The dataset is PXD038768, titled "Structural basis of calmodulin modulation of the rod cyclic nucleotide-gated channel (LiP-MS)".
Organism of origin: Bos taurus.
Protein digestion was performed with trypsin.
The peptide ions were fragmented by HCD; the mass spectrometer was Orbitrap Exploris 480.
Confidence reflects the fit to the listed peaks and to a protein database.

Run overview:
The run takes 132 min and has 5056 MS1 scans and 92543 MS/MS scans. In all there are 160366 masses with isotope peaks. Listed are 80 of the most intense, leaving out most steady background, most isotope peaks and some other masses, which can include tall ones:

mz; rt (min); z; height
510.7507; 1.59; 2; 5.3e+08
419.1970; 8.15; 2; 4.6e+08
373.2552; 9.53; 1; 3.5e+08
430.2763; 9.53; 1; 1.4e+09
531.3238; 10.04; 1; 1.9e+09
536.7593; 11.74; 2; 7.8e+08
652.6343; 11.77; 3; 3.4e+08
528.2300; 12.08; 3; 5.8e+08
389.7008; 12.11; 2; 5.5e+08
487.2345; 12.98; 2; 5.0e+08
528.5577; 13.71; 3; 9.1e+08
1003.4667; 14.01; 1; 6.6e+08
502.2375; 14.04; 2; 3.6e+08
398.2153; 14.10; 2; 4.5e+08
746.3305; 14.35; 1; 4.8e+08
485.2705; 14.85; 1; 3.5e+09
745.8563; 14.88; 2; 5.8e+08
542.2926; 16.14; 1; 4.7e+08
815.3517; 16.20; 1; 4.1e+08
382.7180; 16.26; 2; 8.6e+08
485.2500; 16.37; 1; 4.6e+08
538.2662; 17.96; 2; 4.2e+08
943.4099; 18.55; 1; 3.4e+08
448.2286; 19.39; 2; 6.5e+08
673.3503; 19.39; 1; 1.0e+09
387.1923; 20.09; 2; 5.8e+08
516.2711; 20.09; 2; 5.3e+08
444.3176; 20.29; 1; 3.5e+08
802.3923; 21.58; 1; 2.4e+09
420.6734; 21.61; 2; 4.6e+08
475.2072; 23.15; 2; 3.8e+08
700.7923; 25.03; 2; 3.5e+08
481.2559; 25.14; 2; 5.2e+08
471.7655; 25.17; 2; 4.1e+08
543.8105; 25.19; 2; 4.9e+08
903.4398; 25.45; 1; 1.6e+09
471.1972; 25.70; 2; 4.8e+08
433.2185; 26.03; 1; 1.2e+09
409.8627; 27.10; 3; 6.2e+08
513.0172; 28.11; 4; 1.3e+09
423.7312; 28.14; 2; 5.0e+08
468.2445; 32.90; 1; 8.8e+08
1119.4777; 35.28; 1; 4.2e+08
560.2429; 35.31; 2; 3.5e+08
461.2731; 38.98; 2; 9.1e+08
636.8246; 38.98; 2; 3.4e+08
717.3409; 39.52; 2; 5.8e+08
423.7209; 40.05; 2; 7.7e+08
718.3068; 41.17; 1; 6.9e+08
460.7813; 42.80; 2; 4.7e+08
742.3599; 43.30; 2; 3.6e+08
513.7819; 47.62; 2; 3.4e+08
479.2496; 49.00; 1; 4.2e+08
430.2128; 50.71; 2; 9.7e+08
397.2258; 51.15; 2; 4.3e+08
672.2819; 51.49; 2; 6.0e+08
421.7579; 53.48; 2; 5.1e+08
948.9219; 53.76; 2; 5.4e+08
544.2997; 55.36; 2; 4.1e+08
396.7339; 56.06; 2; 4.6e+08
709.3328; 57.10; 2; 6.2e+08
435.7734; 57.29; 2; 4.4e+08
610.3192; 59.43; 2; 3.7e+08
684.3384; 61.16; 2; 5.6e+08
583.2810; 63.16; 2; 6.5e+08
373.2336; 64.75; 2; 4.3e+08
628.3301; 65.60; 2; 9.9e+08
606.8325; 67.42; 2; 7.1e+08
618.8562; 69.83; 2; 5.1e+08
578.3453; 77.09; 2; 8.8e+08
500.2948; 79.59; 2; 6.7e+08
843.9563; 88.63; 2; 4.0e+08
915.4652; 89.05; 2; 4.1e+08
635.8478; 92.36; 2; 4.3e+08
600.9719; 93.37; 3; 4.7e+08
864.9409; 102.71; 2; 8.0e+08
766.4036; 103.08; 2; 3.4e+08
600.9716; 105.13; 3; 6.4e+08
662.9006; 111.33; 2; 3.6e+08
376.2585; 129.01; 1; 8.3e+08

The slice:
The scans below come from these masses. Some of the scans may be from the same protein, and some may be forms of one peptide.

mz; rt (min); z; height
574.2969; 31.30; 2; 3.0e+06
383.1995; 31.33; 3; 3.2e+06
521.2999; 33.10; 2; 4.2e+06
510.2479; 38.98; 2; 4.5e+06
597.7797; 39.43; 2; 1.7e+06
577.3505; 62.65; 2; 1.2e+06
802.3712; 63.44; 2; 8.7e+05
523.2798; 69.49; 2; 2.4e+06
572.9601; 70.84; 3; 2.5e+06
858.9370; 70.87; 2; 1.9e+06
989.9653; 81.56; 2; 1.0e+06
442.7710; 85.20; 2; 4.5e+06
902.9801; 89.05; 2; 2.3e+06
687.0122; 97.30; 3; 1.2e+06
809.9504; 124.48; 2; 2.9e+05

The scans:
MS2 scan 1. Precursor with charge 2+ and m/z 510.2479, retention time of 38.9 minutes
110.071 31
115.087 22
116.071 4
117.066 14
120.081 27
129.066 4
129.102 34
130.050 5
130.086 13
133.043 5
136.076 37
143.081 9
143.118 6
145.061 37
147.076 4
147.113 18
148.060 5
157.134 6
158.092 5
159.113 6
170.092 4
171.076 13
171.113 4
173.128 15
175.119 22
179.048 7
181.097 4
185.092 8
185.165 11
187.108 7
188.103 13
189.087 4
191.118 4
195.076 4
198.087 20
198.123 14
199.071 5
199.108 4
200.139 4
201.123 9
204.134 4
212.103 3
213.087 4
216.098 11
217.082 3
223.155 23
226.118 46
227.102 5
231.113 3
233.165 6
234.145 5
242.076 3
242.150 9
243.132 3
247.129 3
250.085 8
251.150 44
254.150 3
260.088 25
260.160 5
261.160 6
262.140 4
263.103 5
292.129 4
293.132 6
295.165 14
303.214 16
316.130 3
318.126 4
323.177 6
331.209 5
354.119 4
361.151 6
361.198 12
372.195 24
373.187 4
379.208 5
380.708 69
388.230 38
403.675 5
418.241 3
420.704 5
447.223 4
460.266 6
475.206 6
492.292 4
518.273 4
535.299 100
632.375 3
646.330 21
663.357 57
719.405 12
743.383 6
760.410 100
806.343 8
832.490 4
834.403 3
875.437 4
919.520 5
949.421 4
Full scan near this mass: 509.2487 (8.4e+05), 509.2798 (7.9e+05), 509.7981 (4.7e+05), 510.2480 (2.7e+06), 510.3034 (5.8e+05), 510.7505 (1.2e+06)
Proposed sequence: SGDPQFGGVR (99%)
From: Oxygen-regulated protein 1 (RP1, Q8MJ05)
Interpreted peaks:
117.066  a2+
120.081  imm. F
145.061  b2+
158.092  y1-NH3+
175.119  y1+
185.092  internal DP-CO
198.123  internal PQ-CO
213.087  internal DP
226.118  internal PQ
242.076  b3-H2O+
260.088  b3+
331.209  y3+
372.195  y7-NH3++
373.187  internal PQF
380.708  y7++
388.230  y4+
518.273  y5-NH3+
535.299  y5+
646.330  y6-NH3+
663.357  y6+
743.383  y7-NH3+
760.410  y7+
875.437  y8+

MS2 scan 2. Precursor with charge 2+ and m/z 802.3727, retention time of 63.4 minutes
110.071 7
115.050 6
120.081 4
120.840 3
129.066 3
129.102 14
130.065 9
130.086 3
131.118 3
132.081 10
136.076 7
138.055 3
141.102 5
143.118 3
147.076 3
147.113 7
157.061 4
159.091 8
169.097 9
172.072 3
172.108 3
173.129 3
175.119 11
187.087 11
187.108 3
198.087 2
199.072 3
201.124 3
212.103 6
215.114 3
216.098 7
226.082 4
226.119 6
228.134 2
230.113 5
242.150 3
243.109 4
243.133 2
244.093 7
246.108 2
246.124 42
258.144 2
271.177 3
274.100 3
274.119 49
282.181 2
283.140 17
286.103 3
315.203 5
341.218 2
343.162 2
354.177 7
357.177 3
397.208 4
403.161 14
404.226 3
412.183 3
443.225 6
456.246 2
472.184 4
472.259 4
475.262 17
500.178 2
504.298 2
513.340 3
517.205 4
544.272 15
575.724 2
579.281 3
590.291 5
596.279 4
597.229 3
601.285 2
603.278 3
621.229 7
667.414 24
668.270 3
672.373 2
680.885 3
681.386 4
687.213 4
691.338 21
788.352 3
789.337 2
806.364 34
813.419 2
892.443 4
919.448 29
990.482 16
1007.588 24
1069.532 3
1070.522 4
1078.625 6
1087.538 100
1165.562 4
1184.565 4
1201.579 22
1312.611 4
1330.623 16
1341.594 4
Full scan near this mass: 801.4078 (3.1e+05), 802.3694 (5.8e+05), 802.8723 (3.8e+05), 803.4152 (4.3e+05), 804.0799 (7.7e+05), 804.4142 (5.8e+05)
Proposed sequence: SWENPALDTDATQR (99%)
From: a variant or close relative of Oxygen-regulated protein 1 (RP1, Q8MJ05)
Interpreted peaks:
141.102  internal PA-CO
159.091  imm. W
169.097  internal PA
175.119  y1+
212.103  internal NP
216.098  internal EN-CO
226.082  internal EN-H2O
230.113  internal TQ
244.093  internal EN
246.124  a2+
274.119  b2+
282.181  internal PAL
283.140  internal NPA
397.208  internal PALD
403.161  b3+
404.226  y3+
412.183  internal ENPA
475.262  y4+
500.178  b4-NH3+
517.205  b4+
544.272  y10++
590.291  y5+
597.229  b5-NH3+
668.270  b6-NH3+
691.338  y6+
788.352  y7-H2O+
789.337  y7-NH3+
806.364  y7+
919.448  y8+
990.482  y9+
1069.532  y10-H2O+
1087.538  y10+
1184.565  y11-NH3+
1201.579  y11+
1312.611  y12-H2O+
1330.623  y12+

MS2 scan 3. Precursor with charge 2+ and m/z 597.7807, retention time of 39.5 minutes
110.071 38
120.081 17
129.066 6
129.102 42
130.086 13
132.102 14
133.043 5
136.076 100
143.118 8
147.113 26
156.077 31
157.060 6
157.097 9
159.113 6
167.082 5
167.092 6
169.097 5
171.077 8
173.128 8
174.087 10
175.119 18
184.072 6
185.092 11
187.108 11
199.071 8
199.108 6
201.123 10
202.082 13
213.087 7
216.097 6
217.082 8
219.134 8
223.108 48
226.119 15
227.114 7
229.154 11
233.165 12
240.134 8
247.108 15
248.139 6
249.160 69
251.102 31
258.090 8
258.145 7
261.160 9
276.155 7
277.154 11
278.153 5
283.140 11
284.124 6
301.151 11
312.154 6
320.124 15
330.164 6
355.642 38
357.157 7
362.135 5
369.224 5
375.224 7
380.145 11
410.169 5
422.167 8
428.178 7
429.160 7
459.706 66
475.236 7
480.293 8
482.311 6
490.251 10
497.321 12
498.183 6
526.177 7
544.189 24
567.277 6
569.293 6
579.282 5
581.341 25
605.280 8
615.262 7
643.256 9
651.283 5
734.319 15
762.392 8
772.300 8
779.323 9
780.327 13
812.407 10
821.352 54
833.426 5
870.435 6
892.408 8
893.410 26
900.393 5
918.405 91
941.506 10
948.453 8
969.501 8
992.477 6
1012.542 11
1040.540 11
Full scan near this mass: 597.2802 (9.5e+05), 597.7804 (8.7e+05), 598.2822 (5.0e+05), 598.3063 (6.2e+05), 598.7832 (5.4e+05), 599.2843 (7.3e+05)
Proposed sequence: IYPSEDDVEK (99%)
From: Oxygen-regulated protein 1 (RP1, Q8MJ05)
Interpreted peaks:
129.102  y1-H2O+
130.086  y1-NH3+
136.076  imm. Y
147.113  y1+
249.160  a2+
258.145  y2-H2O+
276.155  y2+
277.154  b2+
375.224  y3+
429.160  internal PSED
459.706  y8++
490.251  y4+
544.189  internal PSEDD
605.280  y5+
643.256  internal PSEDDV
734.319  y6+
821.352  y7+
900.393  y8-H2O+
918.405  y8+

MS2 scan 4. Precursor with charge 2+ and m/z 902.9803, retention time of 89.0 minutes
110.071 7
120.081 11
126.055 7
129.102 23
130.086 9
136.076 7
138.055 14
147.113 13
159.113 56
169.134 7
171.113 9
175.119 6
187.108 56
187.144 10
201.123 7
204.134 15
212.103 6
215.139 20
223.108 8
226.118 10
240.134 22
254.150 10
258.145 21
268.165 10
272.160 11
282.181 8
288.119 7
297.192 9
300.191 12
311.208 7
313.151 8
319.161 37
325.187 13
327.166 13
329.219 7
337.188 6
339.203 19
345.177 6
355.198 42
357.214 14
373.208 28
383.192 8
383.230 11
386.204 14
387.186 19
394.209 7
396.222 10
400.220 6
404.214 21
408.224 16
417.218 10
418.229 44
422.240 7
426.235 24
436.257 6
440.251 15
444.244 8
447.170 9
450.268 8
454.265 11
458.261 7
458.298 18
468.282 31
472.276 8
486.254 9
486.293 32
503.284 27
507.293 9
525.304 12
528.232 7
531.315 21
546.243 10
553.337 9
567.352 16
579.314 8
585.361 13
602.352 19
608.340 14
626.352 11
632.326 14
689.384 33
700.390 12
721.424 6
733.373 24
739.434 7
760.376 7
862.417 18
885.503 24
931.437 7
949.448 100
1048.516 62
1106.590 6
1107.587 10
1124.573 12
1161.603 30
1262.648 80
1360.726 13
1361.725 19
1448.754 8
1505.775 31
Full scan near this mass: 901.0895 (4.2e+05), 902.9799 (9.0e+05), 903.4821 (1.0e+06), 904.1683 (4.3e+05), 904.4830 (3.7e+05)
Proposed sequence: SVIGSVTLVSETEVQEK (99%)
From: Oxygen-regulated protein 1 (RP1, Q8MJ05)
Interpreted peaks:
129.102  y1-H2O+
130.086  y1-NH3+
147.113  y1+
159.113  a2+
171.113  internal IG
187.108  b2+
187.144  internal TL-CO
201.123  internal VT
215.139  internal TL
258.145  y2-H2O+
282.181  b3-H2O+
300.191  b3+
329.219  a4+
339.203  b4-H2O+
345.177  internal GSVT
357.214  b4+
386.204  y3-H2O+
387.186  y3-NH3+
404.214  y3+
426.235  b5-H2O+
444.244  b5+
447.170  internal SETE
486.254  y4-NH3+
503.284  y4+
525.304  b6-H2O+
626.352  b7-H2O+
632.326  y5+
733.373  y6+
739.434  b8-H2O+
862.417  y7+
931.437  y8-H2O+
949.448  y8+
1048.516  y9+
1161.603  y10+
1262.648  y11+
1361.725  y12+
1448.754  y13+
1505.775  y14+

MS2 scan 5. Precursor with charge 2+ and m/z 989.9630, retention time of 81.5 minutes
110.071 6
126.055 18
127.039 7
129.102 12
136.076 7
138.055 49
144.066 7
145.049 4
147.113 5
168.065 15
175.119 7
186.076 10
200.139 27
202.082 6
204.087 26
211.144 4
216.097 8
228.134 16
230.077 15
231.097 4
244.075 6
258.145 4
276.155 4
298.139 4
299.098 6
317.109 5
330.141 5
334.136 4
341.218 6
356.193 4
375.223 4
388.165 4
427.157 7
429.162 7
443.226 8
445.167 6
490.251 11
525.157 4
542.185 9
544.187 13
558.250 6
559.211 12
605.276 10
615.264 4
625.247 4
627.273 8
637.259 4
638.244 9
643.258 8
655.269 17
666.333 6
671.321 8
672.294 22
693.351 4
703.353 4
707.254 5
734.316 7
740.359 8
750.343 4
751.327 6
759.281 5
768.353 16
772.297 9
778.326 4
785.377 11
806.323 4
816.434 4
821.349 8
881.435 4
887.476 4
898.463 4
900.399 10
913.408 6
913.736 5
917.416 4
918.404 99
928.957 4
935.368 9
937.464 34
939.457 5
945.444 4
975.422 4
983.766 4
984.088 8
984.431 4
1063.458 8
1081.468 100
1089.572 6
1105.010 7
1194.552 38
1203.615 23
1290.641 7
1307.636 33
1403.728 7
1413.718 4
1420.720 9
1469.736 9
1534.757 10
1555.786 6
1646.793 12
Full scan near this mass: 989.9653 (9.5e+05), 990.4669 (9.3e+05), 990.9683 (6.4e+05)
Relative to scan 3, the neutral mass is about 784.36 Da heavier. Recurring here: scan 3's y1+, y2+, y3+, y4+, y5+, y6+, y7+ and y8+.
Proposed sequence: NDSQNLLIYPSEDDVEK (99%)
From: Oxygen-regulated protein 1 (RP1, Q8MJ05)
Interpreted peaks:
129.102  y1-H2O+
136.076  imm. Y
147.113  y1+
200.139  internal NL-CO
202.082  a2+
216.097  internal SQ
228.134  internal NL
230.077  b2+
258.145  y2-H2O+
276.155  y2+
299.098  b3-H2O+
317.109  b3+
330.141  internal SQN
341.218  internal NLL
356.193  internal QNL
375.223  y3+
427.157  b4-H2O+
429.162  internal PSED
443.226  internal SQNL
445.167  b4+
490.251  y4+
542.185  b5-NH3+
544.187  internal PSEDD
559.211  b5+
605.276  y5+
643.258  internal PSEDDV
655.269  b6-NH3+
672.294  b6+
734.316  y6+
768.353  b7-NH3+
785.377  b7+
821.349  y7+
881.435  b8-NH3+
898.463  b8+
900.399  y8-H2O+
918.404  y8+
1063.458  y9-H2O+
1081.468  y9+
1194.552  y10+
1307.636  y11+
1420.720  y12+
1534.757  y13+

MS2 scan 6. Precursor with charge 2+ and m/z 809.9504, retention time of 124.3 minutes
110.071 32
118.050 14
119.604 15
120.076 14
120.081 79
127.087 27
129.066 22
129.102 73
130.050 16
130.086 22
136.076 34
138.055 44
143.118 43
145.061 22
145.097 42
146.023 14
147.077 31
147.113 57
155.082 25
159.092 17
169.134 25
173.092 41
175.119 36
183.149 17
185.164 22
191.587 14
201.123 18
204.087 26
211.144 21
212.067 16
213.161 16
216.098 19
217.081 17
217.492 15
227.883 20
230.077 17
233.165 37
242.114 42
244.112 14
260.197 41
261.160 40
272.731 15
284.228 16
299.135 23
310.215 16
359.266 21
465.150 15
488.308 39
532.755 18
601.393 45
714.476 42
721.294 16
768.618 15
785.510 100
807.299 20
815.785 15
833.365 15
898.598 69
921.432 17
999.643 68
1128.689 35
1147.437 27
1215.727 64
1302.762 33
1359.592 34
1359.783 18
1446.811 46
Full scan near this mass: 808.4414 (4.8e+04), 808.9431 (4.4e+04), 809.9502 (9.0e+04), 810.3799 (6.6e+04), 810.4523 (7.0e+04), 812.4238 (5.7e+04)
Proposed sequence: ATSGSSETLALLEVLK (99%)
From: a variant or close relative of Oxygen-regulated protein 1 (RP1, Q8MJ05)
Interpreted peaks:
129.102  y1-H2O+
130.086  y1-NH3+
145.061  internal SG
145.097  a2+
147.113  y1+
155.082  b2-H2O+
173.092  b2+
185.164  internal VL-CO
213.161  internal VL
217.081  internal SE
242.114  b3-H2O+
260.197  y2+
299.135  b4-H2O+
359.266  y3+
488.308  y4+
601.393  y5+
714.476  y6+
721.294  b8+
785.510  y7+
898.598  y8+
999.643  y9+
1128.689  y10+
1215.727  y11+
1302.762  y12+
1359.783  y13+
1446.811  y14+

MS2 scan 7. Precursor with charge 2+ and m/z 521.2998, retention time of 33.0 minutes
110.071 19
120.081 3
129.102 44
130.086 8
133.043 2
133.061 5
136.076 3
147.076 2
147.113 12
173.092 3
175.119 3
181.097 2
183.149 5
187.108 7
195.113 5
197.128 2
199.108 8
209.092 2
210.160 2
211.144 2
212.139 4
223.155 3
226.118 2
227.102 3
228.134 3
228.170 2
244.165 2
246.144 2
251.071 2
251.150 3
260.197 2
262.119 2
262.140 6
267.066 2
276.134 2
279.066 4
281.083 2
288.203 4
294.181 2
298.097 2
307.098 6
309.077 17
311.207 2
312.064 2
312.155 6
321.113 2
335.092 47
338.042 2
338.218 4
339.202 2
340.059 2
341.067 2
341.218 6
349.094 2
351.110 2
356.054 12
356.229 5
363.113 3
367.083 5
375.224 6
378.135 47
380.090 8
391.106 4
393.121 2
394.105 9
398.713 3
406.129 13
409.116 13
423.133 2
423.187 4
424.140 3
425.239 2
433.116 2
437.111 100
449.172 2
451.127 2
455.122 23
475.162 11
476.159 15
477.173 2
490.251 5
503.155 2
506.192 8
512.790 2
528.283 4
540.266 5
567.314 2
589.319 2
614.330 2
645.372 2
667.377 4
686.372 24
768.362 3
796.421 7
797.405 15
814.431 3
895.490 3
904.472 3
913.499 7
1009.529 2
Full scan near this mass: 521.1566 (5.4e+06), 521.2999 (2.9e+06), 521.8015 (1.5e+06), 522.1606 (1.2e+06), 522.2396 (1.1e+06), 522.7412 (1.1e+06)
Proposed sequence: KVQPVDLDK (99%)
From: Oxygen-regulated protein 1 (RP1, Q8MJ05)
Interpreted peaks:
129.102  y1-H2O+
130.086  y1-NH3+
147.113  y1+
210.160  b2-H2O+
211.144  b2-NH3+
228.170  b2+
262.140  y2+
338.218  b3-H2O+
339.202  b3-NH3+
356.229  b3+
375.224  y3+
398.713  y7-H2O++
490.251  y4+
512.790  precursor-NH3++
589.319  y5+
667.377  b6+
686.372  y6+
796.421  y7-H2O+
797.405  y7-NH3+
814.431  y7+
895.490  b8+
913.499  y8+

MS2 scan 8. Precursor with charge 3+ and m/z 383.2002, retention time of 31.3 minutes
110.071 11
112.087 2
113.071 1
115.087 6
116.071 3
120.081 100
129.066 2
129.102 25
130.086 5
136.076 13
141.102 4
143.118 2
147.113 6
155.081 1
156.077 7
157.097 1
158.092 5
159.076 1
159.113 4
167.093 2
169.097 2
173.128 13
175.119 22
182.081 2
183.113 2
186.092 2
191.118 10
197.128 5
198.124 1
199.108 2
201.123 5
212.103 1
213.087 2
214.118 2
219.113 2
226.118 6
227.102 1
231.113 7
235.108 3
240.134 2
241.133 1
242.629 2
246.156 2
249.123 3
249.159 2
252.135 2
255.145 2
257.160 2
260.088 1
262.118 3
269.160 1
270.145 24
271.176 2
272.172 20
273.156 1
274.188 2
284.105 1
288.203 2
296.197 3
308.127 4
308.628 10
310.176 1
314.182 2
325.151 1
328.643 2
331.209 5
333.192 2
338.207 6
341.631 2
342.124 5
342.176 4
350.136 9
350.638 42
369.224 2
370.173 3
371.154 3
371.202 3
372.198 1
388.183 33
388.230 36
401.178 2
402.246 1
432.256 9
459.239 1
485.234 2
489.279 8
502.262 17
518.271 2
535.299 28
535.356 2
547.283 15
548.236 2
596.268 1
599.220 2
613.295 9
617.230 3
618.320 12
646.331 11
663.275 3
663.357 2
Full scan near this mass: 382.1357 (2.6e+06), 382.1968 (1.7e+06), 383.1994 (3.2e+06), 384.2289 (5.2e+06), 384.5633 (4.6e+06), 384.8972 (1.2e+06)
Relative to scan 1, this peptide measures about 128.10 Da heavier. The peaks in common include scan 1's y1+, y3+, y4+, y5+ and y6+. Moved by the same mass: that scan's b2+ to 273.156 (b3+ here), b3+ to 388.183 (b4+ here).
Proposed sequence: KSGDPQFGGVR (99%)
From: Oxygen-regulated protein 1 (RP1, Q8MJ05)
Interpreted peaks:
112.087  imm. R-NH3
120.081  imm. F
129.102  internal GV-CO
157.097  internal GV
158.092  y1-NH3+
175.119  y1+
198.124  b2-H2O+
199.108  b2-NH3+
213.087  internal DP
214.118  internal GGV
226.118  internal PQ
255.145  b3-H2O+
257.160  y2-NH3+
260.088  internal SGD
262.118  internal FGG
273.156  b3+
274.188  y2+
314.182  y3-NH3+
331.209  y3+
370.173  b4-H2O+
371.154  b4-NH3+
371.202  y4-NH3+
372.198  y7-NH3++
388.183  b4+
388.230  y4+
485.234  b5+
518.271  y5-NH3+
535.299  y5+
596.268  b6-NH3+
613.295  b6+
646.331  y6-NH3+
663.357  y6+

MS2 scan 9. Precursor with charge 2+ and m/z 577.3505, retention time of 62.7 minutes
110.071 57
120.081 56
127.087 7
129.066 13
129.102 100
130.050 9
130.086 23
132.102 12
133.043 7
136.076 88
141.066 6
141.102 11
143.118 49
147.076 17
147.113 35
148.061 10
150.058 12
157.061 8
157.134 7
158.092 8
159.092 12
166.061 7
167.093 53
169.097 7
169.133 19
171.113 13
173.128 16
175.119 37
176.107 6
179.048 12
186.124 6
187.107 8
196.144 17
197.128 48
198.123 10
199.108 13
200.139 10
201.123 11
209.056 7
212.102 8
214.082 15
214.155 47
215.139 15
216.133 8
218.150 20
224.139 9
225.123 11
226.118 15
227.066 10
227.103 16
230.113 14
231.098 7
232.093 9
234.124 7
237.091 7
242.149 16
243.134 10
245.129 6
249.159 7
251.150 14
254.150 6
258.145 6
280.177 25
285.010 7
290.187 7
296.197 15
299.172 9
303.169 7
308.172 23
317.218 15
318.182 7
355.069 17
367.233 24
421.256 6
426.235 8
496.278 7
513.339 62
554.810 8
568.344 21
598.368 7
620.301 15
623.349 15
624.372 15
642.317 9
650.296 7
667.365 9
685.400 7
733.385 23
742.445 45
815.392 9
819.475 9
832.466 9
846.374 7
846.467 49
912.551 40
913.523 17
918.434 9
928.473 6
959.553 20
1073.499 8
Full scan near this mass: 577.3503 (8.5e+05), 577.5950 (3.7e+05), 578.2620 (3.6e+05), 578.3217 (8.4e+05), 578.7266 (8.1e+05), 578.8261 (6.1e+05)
Proposed sequence: QLGITQPVVAK (99%)
From: Oxygen-regulated protein 1 (RP1, Q8MJ05)
Interpreted peaks:
129.102  y1-H2O+
130.086  y1-NH3+
147.113  y1+
200.139  y2-H2O+
201.123  y2-NH3+
214.155  a2+
218.150  y2+
224.139  b2-H2O+
225.123  b2-NH3+
242.149  b2+
296.197  internal PVV
299.172  b3+
317.218  y3+
367.233  internal PVVA
426.235  internal TQPV
496.278  b5-NH3+
513.339  y5+
568.344  precursor-H2O++
623.349  b6-H2O+
624.372  y6-NH3+
742.445  y7+
819.475  b8-H2O+
912.551  y9+

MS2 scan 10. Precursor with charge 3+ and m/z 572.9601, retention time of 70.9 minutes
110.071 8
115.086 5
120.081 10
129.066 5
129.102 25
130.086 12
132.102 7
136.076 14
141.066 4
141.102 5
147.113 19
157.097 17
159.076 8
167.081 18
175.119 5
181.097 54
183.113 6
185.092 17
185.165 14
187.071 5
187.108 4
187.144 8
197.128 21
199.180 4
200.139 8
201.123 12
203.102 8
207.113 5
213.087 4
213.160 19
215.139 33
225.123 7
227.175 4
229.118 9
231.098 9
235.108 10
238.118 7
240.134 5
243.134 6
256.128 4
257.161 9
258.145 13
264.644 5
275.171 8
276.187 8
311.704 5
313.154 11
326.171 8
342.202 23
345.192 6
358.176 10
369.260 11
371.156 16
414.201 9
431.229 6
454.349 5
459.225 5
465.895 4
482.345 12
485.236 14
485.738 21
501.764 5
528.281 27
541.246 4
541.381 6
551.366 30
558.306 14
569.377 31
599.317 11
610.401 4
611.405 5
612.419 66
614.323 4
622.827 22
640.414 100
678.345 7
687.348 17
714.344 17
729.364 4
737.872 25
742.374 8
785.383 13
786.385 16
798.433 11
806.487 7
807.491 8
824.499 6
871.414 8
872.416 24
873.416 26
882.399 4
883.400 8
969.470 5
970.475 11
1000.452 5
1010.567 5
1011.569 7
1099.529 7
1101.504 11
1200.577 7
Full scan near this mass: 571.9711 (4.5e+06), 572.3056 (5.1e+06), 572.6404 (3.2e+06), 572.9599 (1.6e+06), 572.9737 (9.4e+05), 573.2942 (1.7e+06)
Proposed sequence: ELTEELERVDEVQK (99%)
From: a variant or close relative of Oxygen-regulated protein 1 (RP1, Q8MJ05)
Interpreted peaks:
129.102  y1-H2O+
130.086  y1-NH3+
147.113  y1+
215.139  a2+
225.123  b2-H2O+
243.134  b2+
257.161  y2-H2O+
258.145  y2-NH3+
275.171  y2+
326.171  b3-H2O+
501.764  y8++
558.306  y9++
622.827  y10++
678.345  y11-H2O++
687.348  y11++
729.364  y12-NH3++
737.872  y12++

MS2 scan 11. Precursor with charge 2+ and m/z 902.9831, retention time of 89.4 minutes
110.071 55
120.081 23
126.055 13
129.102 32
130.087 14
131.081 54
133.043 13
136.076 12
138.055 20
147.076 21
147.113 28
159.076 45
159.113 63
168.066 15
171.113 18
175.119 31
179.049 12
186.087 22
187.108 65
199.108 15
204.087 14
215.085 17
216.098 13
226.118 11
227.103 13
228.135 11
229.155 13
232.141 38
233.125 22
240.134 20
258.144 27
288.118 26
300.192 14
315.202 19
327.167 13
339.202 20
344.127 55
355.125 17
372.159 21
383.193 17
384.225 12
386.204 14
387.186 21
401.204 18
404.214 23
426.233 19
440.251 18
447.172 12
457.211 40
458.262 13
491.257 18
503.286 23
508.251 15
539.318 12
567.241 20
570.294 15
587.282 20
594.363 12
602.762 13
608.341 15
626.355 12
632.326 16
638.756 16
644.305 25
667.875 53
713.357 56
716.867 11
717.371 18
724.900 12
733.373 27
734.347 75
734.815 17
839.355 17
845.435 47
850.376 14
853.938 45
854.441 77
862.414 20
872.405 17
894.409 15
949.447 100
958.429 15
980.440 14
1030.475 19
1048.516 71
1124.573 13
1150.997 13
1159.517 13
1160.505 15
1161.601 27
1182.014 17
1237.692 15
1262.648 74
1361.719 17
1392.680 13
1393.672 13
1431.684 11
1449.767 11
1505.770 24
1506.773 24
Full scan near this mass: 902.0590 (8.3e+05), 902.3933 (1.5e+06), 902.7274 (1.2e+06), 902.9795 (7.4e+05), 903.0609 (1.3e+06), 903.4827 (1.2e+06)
The same precursor as scan 4 and at about the same time. Shared peaks include scan 4's y6+, y7+, y8+, y9+, y10+, y11+, y12+ and y14+.
Proposed sequence: SVIGSVTLVSETEVQEK (99%)
From: Oxygen-regulated protein 1 (RP1, Q8MJ05)
Interpreted peaks:
129.102  y1-H2O+
130.087  y1-NH3+
147.113  y1+
159.113  a2+
187.108  b2+
258.144  y2-H2O+
300.192  b3+
339.202  b4-H2O+
386.204  y3-H2O+
387.186  y3-NH3+
404.214  y3+
426.233  b5-H2O+
447.172  internal SETE
503.286  y4+
626.355  b7-H2O+
632.326  y5+
733.373  y6+
862.414  y7+
949.447  y8+
1048.516  y9+
1161.601  y10+
1262.648  y11+
1361.719  y12+
1505.770  y14+
1506.773  y14+ isotope

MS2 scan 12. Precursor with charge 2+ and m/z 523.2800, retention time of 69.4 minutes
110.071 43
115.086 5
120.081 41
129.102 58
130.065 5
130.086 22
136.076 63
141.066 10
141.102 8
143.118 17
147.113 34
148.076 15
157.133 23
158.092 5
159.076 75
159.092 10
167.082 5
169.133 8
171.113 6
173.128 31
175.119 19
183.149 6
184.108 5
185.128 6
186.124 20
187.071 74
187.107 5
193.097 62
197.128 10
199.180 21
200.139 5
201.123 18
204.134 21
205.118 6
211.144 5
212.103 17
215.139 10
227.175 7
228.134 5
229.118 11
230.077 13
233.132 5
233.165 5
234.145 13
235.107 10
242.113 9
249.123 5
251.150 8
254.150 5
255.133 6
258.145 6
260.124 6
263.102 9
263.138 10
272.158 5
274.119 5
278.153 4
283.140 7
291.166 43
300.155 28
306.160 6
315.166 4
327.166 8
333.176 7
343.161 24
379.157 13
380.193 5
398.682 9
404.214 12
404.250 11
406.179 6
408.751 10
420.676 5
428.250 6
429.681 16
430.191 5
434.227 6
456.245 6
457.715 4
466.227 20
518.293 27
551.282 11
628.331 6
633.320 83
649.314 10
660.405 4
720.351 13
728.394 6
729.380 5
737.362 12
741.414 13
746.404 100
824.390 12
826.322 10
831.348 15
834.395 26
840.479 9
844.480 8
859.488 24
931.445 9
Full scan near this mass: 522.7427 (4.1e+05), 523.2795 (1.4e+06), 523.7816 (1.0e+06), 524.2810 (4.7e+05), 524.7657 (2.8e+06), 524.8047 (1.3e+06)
Proposed sequence: DALLDNLSGK (99%)
From: Oxygen-regulated protein 1 (RP1, Q8MJ05)
Interpreted peaks:
129.102  y1-H2O+
130.086  y1-NH3+
147.113  y1+
159.076  a2+
186.124  y2-H2O+
187.071  b2+
187.107  y2-NH3+
204.134  y2+
258.145  internal LSG
272.158  a3+
291.166  y3+
300.155  b3+
315.166  internal NLS
343.161  internal LDN
404.250  y4+
430.191  internal DNLS
456.245  internal LLDN
518.293  y5+
633.320  y6+
728.394  y7-H2O+
729.380  y7-NH3+
746.404  y7+
859.488  y8+

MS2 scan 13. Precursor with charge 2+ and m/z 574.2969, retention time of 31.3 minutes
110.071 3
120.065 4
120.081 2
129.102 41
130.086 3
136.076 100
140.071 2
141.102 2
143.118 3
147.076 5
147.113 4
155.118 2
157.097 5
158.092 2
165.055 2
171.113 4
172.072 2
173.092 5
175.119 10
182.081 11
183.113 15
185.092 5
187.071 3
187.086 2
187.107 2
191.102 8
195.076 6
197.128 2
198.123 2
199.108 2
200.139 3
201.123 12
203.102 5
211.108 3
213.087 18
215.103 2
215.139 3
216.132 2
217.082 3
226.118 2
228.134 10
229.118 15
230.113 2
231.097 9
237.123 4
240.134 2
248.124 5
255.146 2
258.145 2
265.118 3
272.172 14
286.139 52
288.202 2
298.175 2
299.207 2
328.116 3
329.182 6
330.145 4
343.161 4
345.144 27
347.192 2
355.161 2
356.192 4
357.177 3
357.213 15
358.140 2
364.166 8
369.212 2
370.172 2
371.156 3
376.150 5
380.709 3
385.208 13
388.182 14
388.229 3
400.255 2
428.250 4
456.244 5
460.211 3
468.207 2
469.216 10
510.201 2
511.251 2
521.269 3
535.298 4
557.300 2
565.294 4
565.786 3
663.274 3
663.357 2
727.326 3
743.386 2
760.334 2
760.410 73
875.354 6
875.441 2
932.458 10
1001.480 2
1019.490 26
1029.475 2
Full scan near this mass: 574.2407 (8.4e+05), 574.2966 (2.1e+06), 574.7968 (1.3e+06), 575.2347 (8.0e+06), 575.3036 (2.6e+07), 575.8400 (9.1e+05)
The same neutral mass as scan 8, at another charge and at about the same time. Recurring here: scan 8's b4+, y1+, y4+, y5+ and y6+.
Proposed sequence: KSGDPQFGGVR (99%)
From: Oxygen-regulated protein 1 (RP1, Q8MJ05)
Interpreted peaks:
120.081  imm. F
158.092  y1-NH3+
175.119  y1+
198.123  b2-H2O+
199.108  b2-NH3+
216.132  b2+
255.146  b3-H2O+
370.172  b4-H2O+
371.156  b4-NH3+
380.709  y7++
388.182  b4+
388.229  y4+
468.207  b5-NH3+
535.298  y5+
565.294  precursor-H2O++
565.786  precursor-NH3++
663.357  y6+
743.386  y7-NH3+
760.410  y7+
875.441  y8+
932.458  y9+
1001.480  y10-H2O+
1019.490  y10+

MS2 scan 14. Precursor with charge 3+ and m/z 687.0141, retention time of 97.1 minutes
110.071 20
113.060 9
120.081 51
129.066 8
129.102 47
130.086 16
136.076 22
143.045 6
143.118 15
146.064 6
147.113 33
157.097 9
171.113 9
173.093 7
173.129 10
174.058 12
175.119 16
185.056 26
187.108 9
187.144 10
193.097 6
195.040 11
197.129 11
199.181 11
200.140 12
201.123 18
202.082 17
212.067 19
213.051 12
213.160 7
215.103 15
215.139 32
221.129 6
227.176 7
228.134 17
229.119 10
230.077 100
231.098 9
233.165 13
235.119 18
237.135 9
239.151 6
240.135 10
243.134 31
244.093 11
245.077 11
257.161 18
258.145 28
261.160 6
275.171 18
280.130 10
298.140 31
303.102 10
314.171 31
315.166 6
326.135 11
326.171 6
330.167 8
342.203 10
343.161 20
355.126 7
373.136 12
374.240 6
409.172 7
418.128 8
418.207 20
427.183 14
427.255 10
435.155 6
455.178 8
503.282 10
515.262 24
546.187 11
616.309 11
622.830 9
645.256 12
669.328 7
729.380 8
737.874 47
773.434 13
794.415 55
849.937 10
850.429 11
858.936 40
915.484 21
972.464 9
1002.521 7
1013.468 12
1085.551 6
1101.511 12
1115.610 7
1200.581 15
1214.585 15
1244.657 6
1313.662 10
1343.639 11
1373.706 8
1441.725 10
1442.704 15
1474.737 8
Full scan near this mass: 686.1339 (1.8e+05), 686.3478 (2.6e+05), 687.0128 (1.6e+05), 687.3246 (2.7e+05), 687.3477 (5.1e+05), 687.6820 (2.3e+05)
Relative to scan 10, the neutral mass is about 342.16 Da heavier. Shared peaks include scan 10's y1+, y2+, y10++ and y12++.
Proposed sequence: DNLELTEELERVDEVQK (99%)
From: a variant or close relative of Oxygen-regulated protein 1 (RP1, Q8MJ05)
Interpreted peaks:
129.102  y1-H2O+
130.086  y1-NH3+
147.113  y1+
202.082  a2+
212.067  b2-H2O+
213.051  b2-NH3+
230.077  b2+
257.161  y2-H2O+
258.145  y2-NH3+
275.171  y2+
315.166  a3+
326.135  b3-NH3+
343.161  b3+
374.240  y3+
455.178  b4-NH3+
503.282  y4+
622.830  y10++
737.874  y12++
794.415  y13++
849.937  y14-H2O++
850.429  y14-NH3++
858.936  y14++
915.484  y15++
1002.521  y8+
1115.610  y9+
1244.657  y10+
1441.725  b12+
1474.737  y12+

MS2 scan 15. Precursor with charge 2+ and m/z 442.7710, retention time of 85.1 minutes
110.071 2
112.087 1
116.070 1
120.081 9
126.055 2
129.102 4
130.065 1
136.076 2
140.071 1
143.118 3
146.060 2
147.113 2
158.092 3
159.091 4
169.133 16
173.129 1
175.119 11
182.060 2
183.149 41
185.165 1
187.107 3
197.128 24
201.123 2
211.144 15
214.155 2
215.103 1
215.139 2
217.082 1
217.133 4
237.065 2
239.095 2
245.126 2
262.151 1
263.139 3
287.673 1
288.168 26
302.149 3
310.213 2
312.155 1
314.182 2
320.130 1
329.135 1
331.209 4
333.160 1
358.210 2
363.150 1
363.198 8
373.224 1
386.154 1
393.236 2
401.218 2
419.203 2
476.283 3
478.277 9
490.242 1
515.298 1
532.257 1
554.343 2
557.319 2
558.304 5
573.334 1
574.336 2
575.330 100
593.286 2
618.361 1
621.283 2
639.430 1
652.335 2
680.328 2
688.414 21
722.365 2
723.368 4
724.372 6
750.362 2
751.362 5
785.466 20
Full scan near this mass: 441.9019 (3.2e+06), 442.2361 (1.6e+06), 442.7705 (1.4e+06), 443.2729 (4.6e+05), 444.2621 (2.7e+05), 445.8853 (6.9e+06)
Proposed sequence: VPLPFGVR (99%)
From: Oxygen-regulated protein 1 (RP1, Q8MJ05)
Interpreted peaks:
112.087  imm. R-NH3
120.081  imm. F
158.092  y1-NH3+
169.133  a2+
175.119  y1+
183.149  internal PL-CO
197.128  b2+
211.144  internal PL
217.133  internal PF-CO
245.126  internal PF
288.168  y5++
302.149  internal PFG
310.213  b3+
314.182  y3-NH3+
331.209  y3+
358.210  internal LPF
393.236  y7++
401.218  internal PFGV
478.277  y4+
558.304  y5-NH3+
575.330  y5+
688.414  y6+
785.466  y7+

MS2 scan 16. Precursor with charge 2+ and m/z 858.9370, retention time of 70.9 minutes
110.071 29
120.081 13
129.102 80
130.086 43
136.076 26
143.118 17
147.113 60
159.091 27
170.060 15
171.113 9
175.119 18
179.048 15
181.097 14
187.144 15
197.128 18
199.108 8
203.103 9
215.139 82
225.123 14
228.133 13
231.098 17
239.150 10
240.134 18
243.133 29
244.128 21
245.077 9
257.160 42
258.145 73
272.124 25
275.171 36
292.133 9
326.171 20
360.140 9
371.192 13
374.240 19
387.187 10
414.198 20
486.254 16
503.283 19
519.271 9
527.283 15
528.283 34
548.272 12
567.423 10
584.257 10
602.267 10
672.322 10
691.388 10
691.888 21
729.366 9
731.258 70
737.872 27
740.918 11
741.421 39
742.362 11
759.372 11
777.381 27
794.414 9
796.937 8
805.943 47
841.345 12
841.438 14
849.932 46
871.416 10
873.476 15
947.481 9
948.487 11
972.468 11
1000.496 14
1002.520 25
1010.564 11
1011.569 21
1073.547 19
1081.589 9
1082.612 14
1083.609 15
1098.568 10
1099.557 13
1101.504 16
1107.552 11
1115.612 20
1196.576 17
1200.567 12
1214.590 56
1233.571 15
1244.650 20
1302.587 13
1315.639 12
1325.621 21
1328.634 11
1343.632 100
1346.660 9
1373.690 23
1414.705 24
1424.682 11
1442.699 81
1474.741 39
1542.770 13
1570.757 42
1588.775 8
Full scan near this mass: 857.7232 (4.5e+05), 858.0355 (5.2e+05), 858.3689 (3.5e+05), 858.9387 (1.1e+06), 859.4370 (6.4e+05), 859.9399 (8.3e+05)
Same neutral mass as scan 10, in a different charge state and at about the same time. Recurring here: that scan's b2+, y1+, y2+ and y12++.
Proposed sequence: ELTEELERVDEVQK (99%)
From: a variant or close relative of Oxygen-regulated protein 1 (RP1, Q8MJ05)
Interpreted peaks:
129.102  y1-H2O+
130.086  y1-NH3+
147.113  y1+
203.103  internal TE-CO
215.139  a2+
225.123  b2-H2O+
228.133  internal VQ
231.098  internal TE
243.133  b2+
245.077  internal DE
257.160  y2-H2O+
258.145  y2-NH3+
275.171  y2+
326.171  b3-H2O+
360.140  internal TEE
374.240  y3+
486.254  y4-NH3+
503.283  y4+
584.257  b5-H2O+
602.267  b5+
672.322  b11++
729.366  y12-NH3++
737.872  y12++
794.414  y13++
849.932  precursor-H2O++
873.476  y7+
1000.496  b8+
1002.520  y8+
1099.557  b9+
1115.612  y9+
1196.576  b10-H2O+
1214.590  b10+
1244.650  y10+
1315.639  a11+
1325.621  b11-H2O+
1343.632  b11+
1373.690  y11+
1414.705  a12+
1424.682  b12-H2O+
1442.699  b12+
1474.741  y12+
1542.770  a13+
1570.757  b13+

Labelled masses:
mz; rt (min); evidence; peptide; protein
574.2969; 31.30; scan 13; KSGDPQFGGVR; RP1
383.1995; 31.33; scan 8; KSGDPQFGGVR; RP1
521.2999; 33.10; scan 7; KVQPVDLDK; RP1
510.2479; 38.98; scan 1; SGDPQFGGVR; RP1
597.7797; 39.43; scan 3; IYPSEDDVEK; RP1
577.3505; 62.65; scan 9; QLGITQPVVAK; RP1
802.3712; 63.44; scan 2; SWENPALDTDATQR; a variant or close relative of RP1
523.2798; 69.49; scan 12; DALLDNLSGK; RP1
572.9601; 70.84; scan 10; ELTEELERVDEVQK; a variant or close relative of RP1
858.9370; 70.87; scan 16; ELTEELERVDEVQK; a variant or close relative of RP1
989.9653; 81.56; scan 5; NDSQNLLIYPSEDDVEK; RP1
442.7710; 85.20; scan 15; VPLPFGVR; RP1
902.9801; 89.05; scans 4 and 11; SVIGSVTLVSETEVQEK; RP1
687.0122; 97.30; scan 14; DNLELTEELERVDEVQK; a variant or close relative of RP1
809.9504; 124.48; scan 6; ATSGSSETLALLEVLK; a variant or close relative of RP1

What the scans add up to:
- Scans 1, 2, 3, 4, 5, 6, 7, 8, 9, 10, 11, 12, 13, 14, 15 and 16: 13 peptides of Oxygen-regulated protein 1 (RP1, Q8MJ05) or of its close relatives.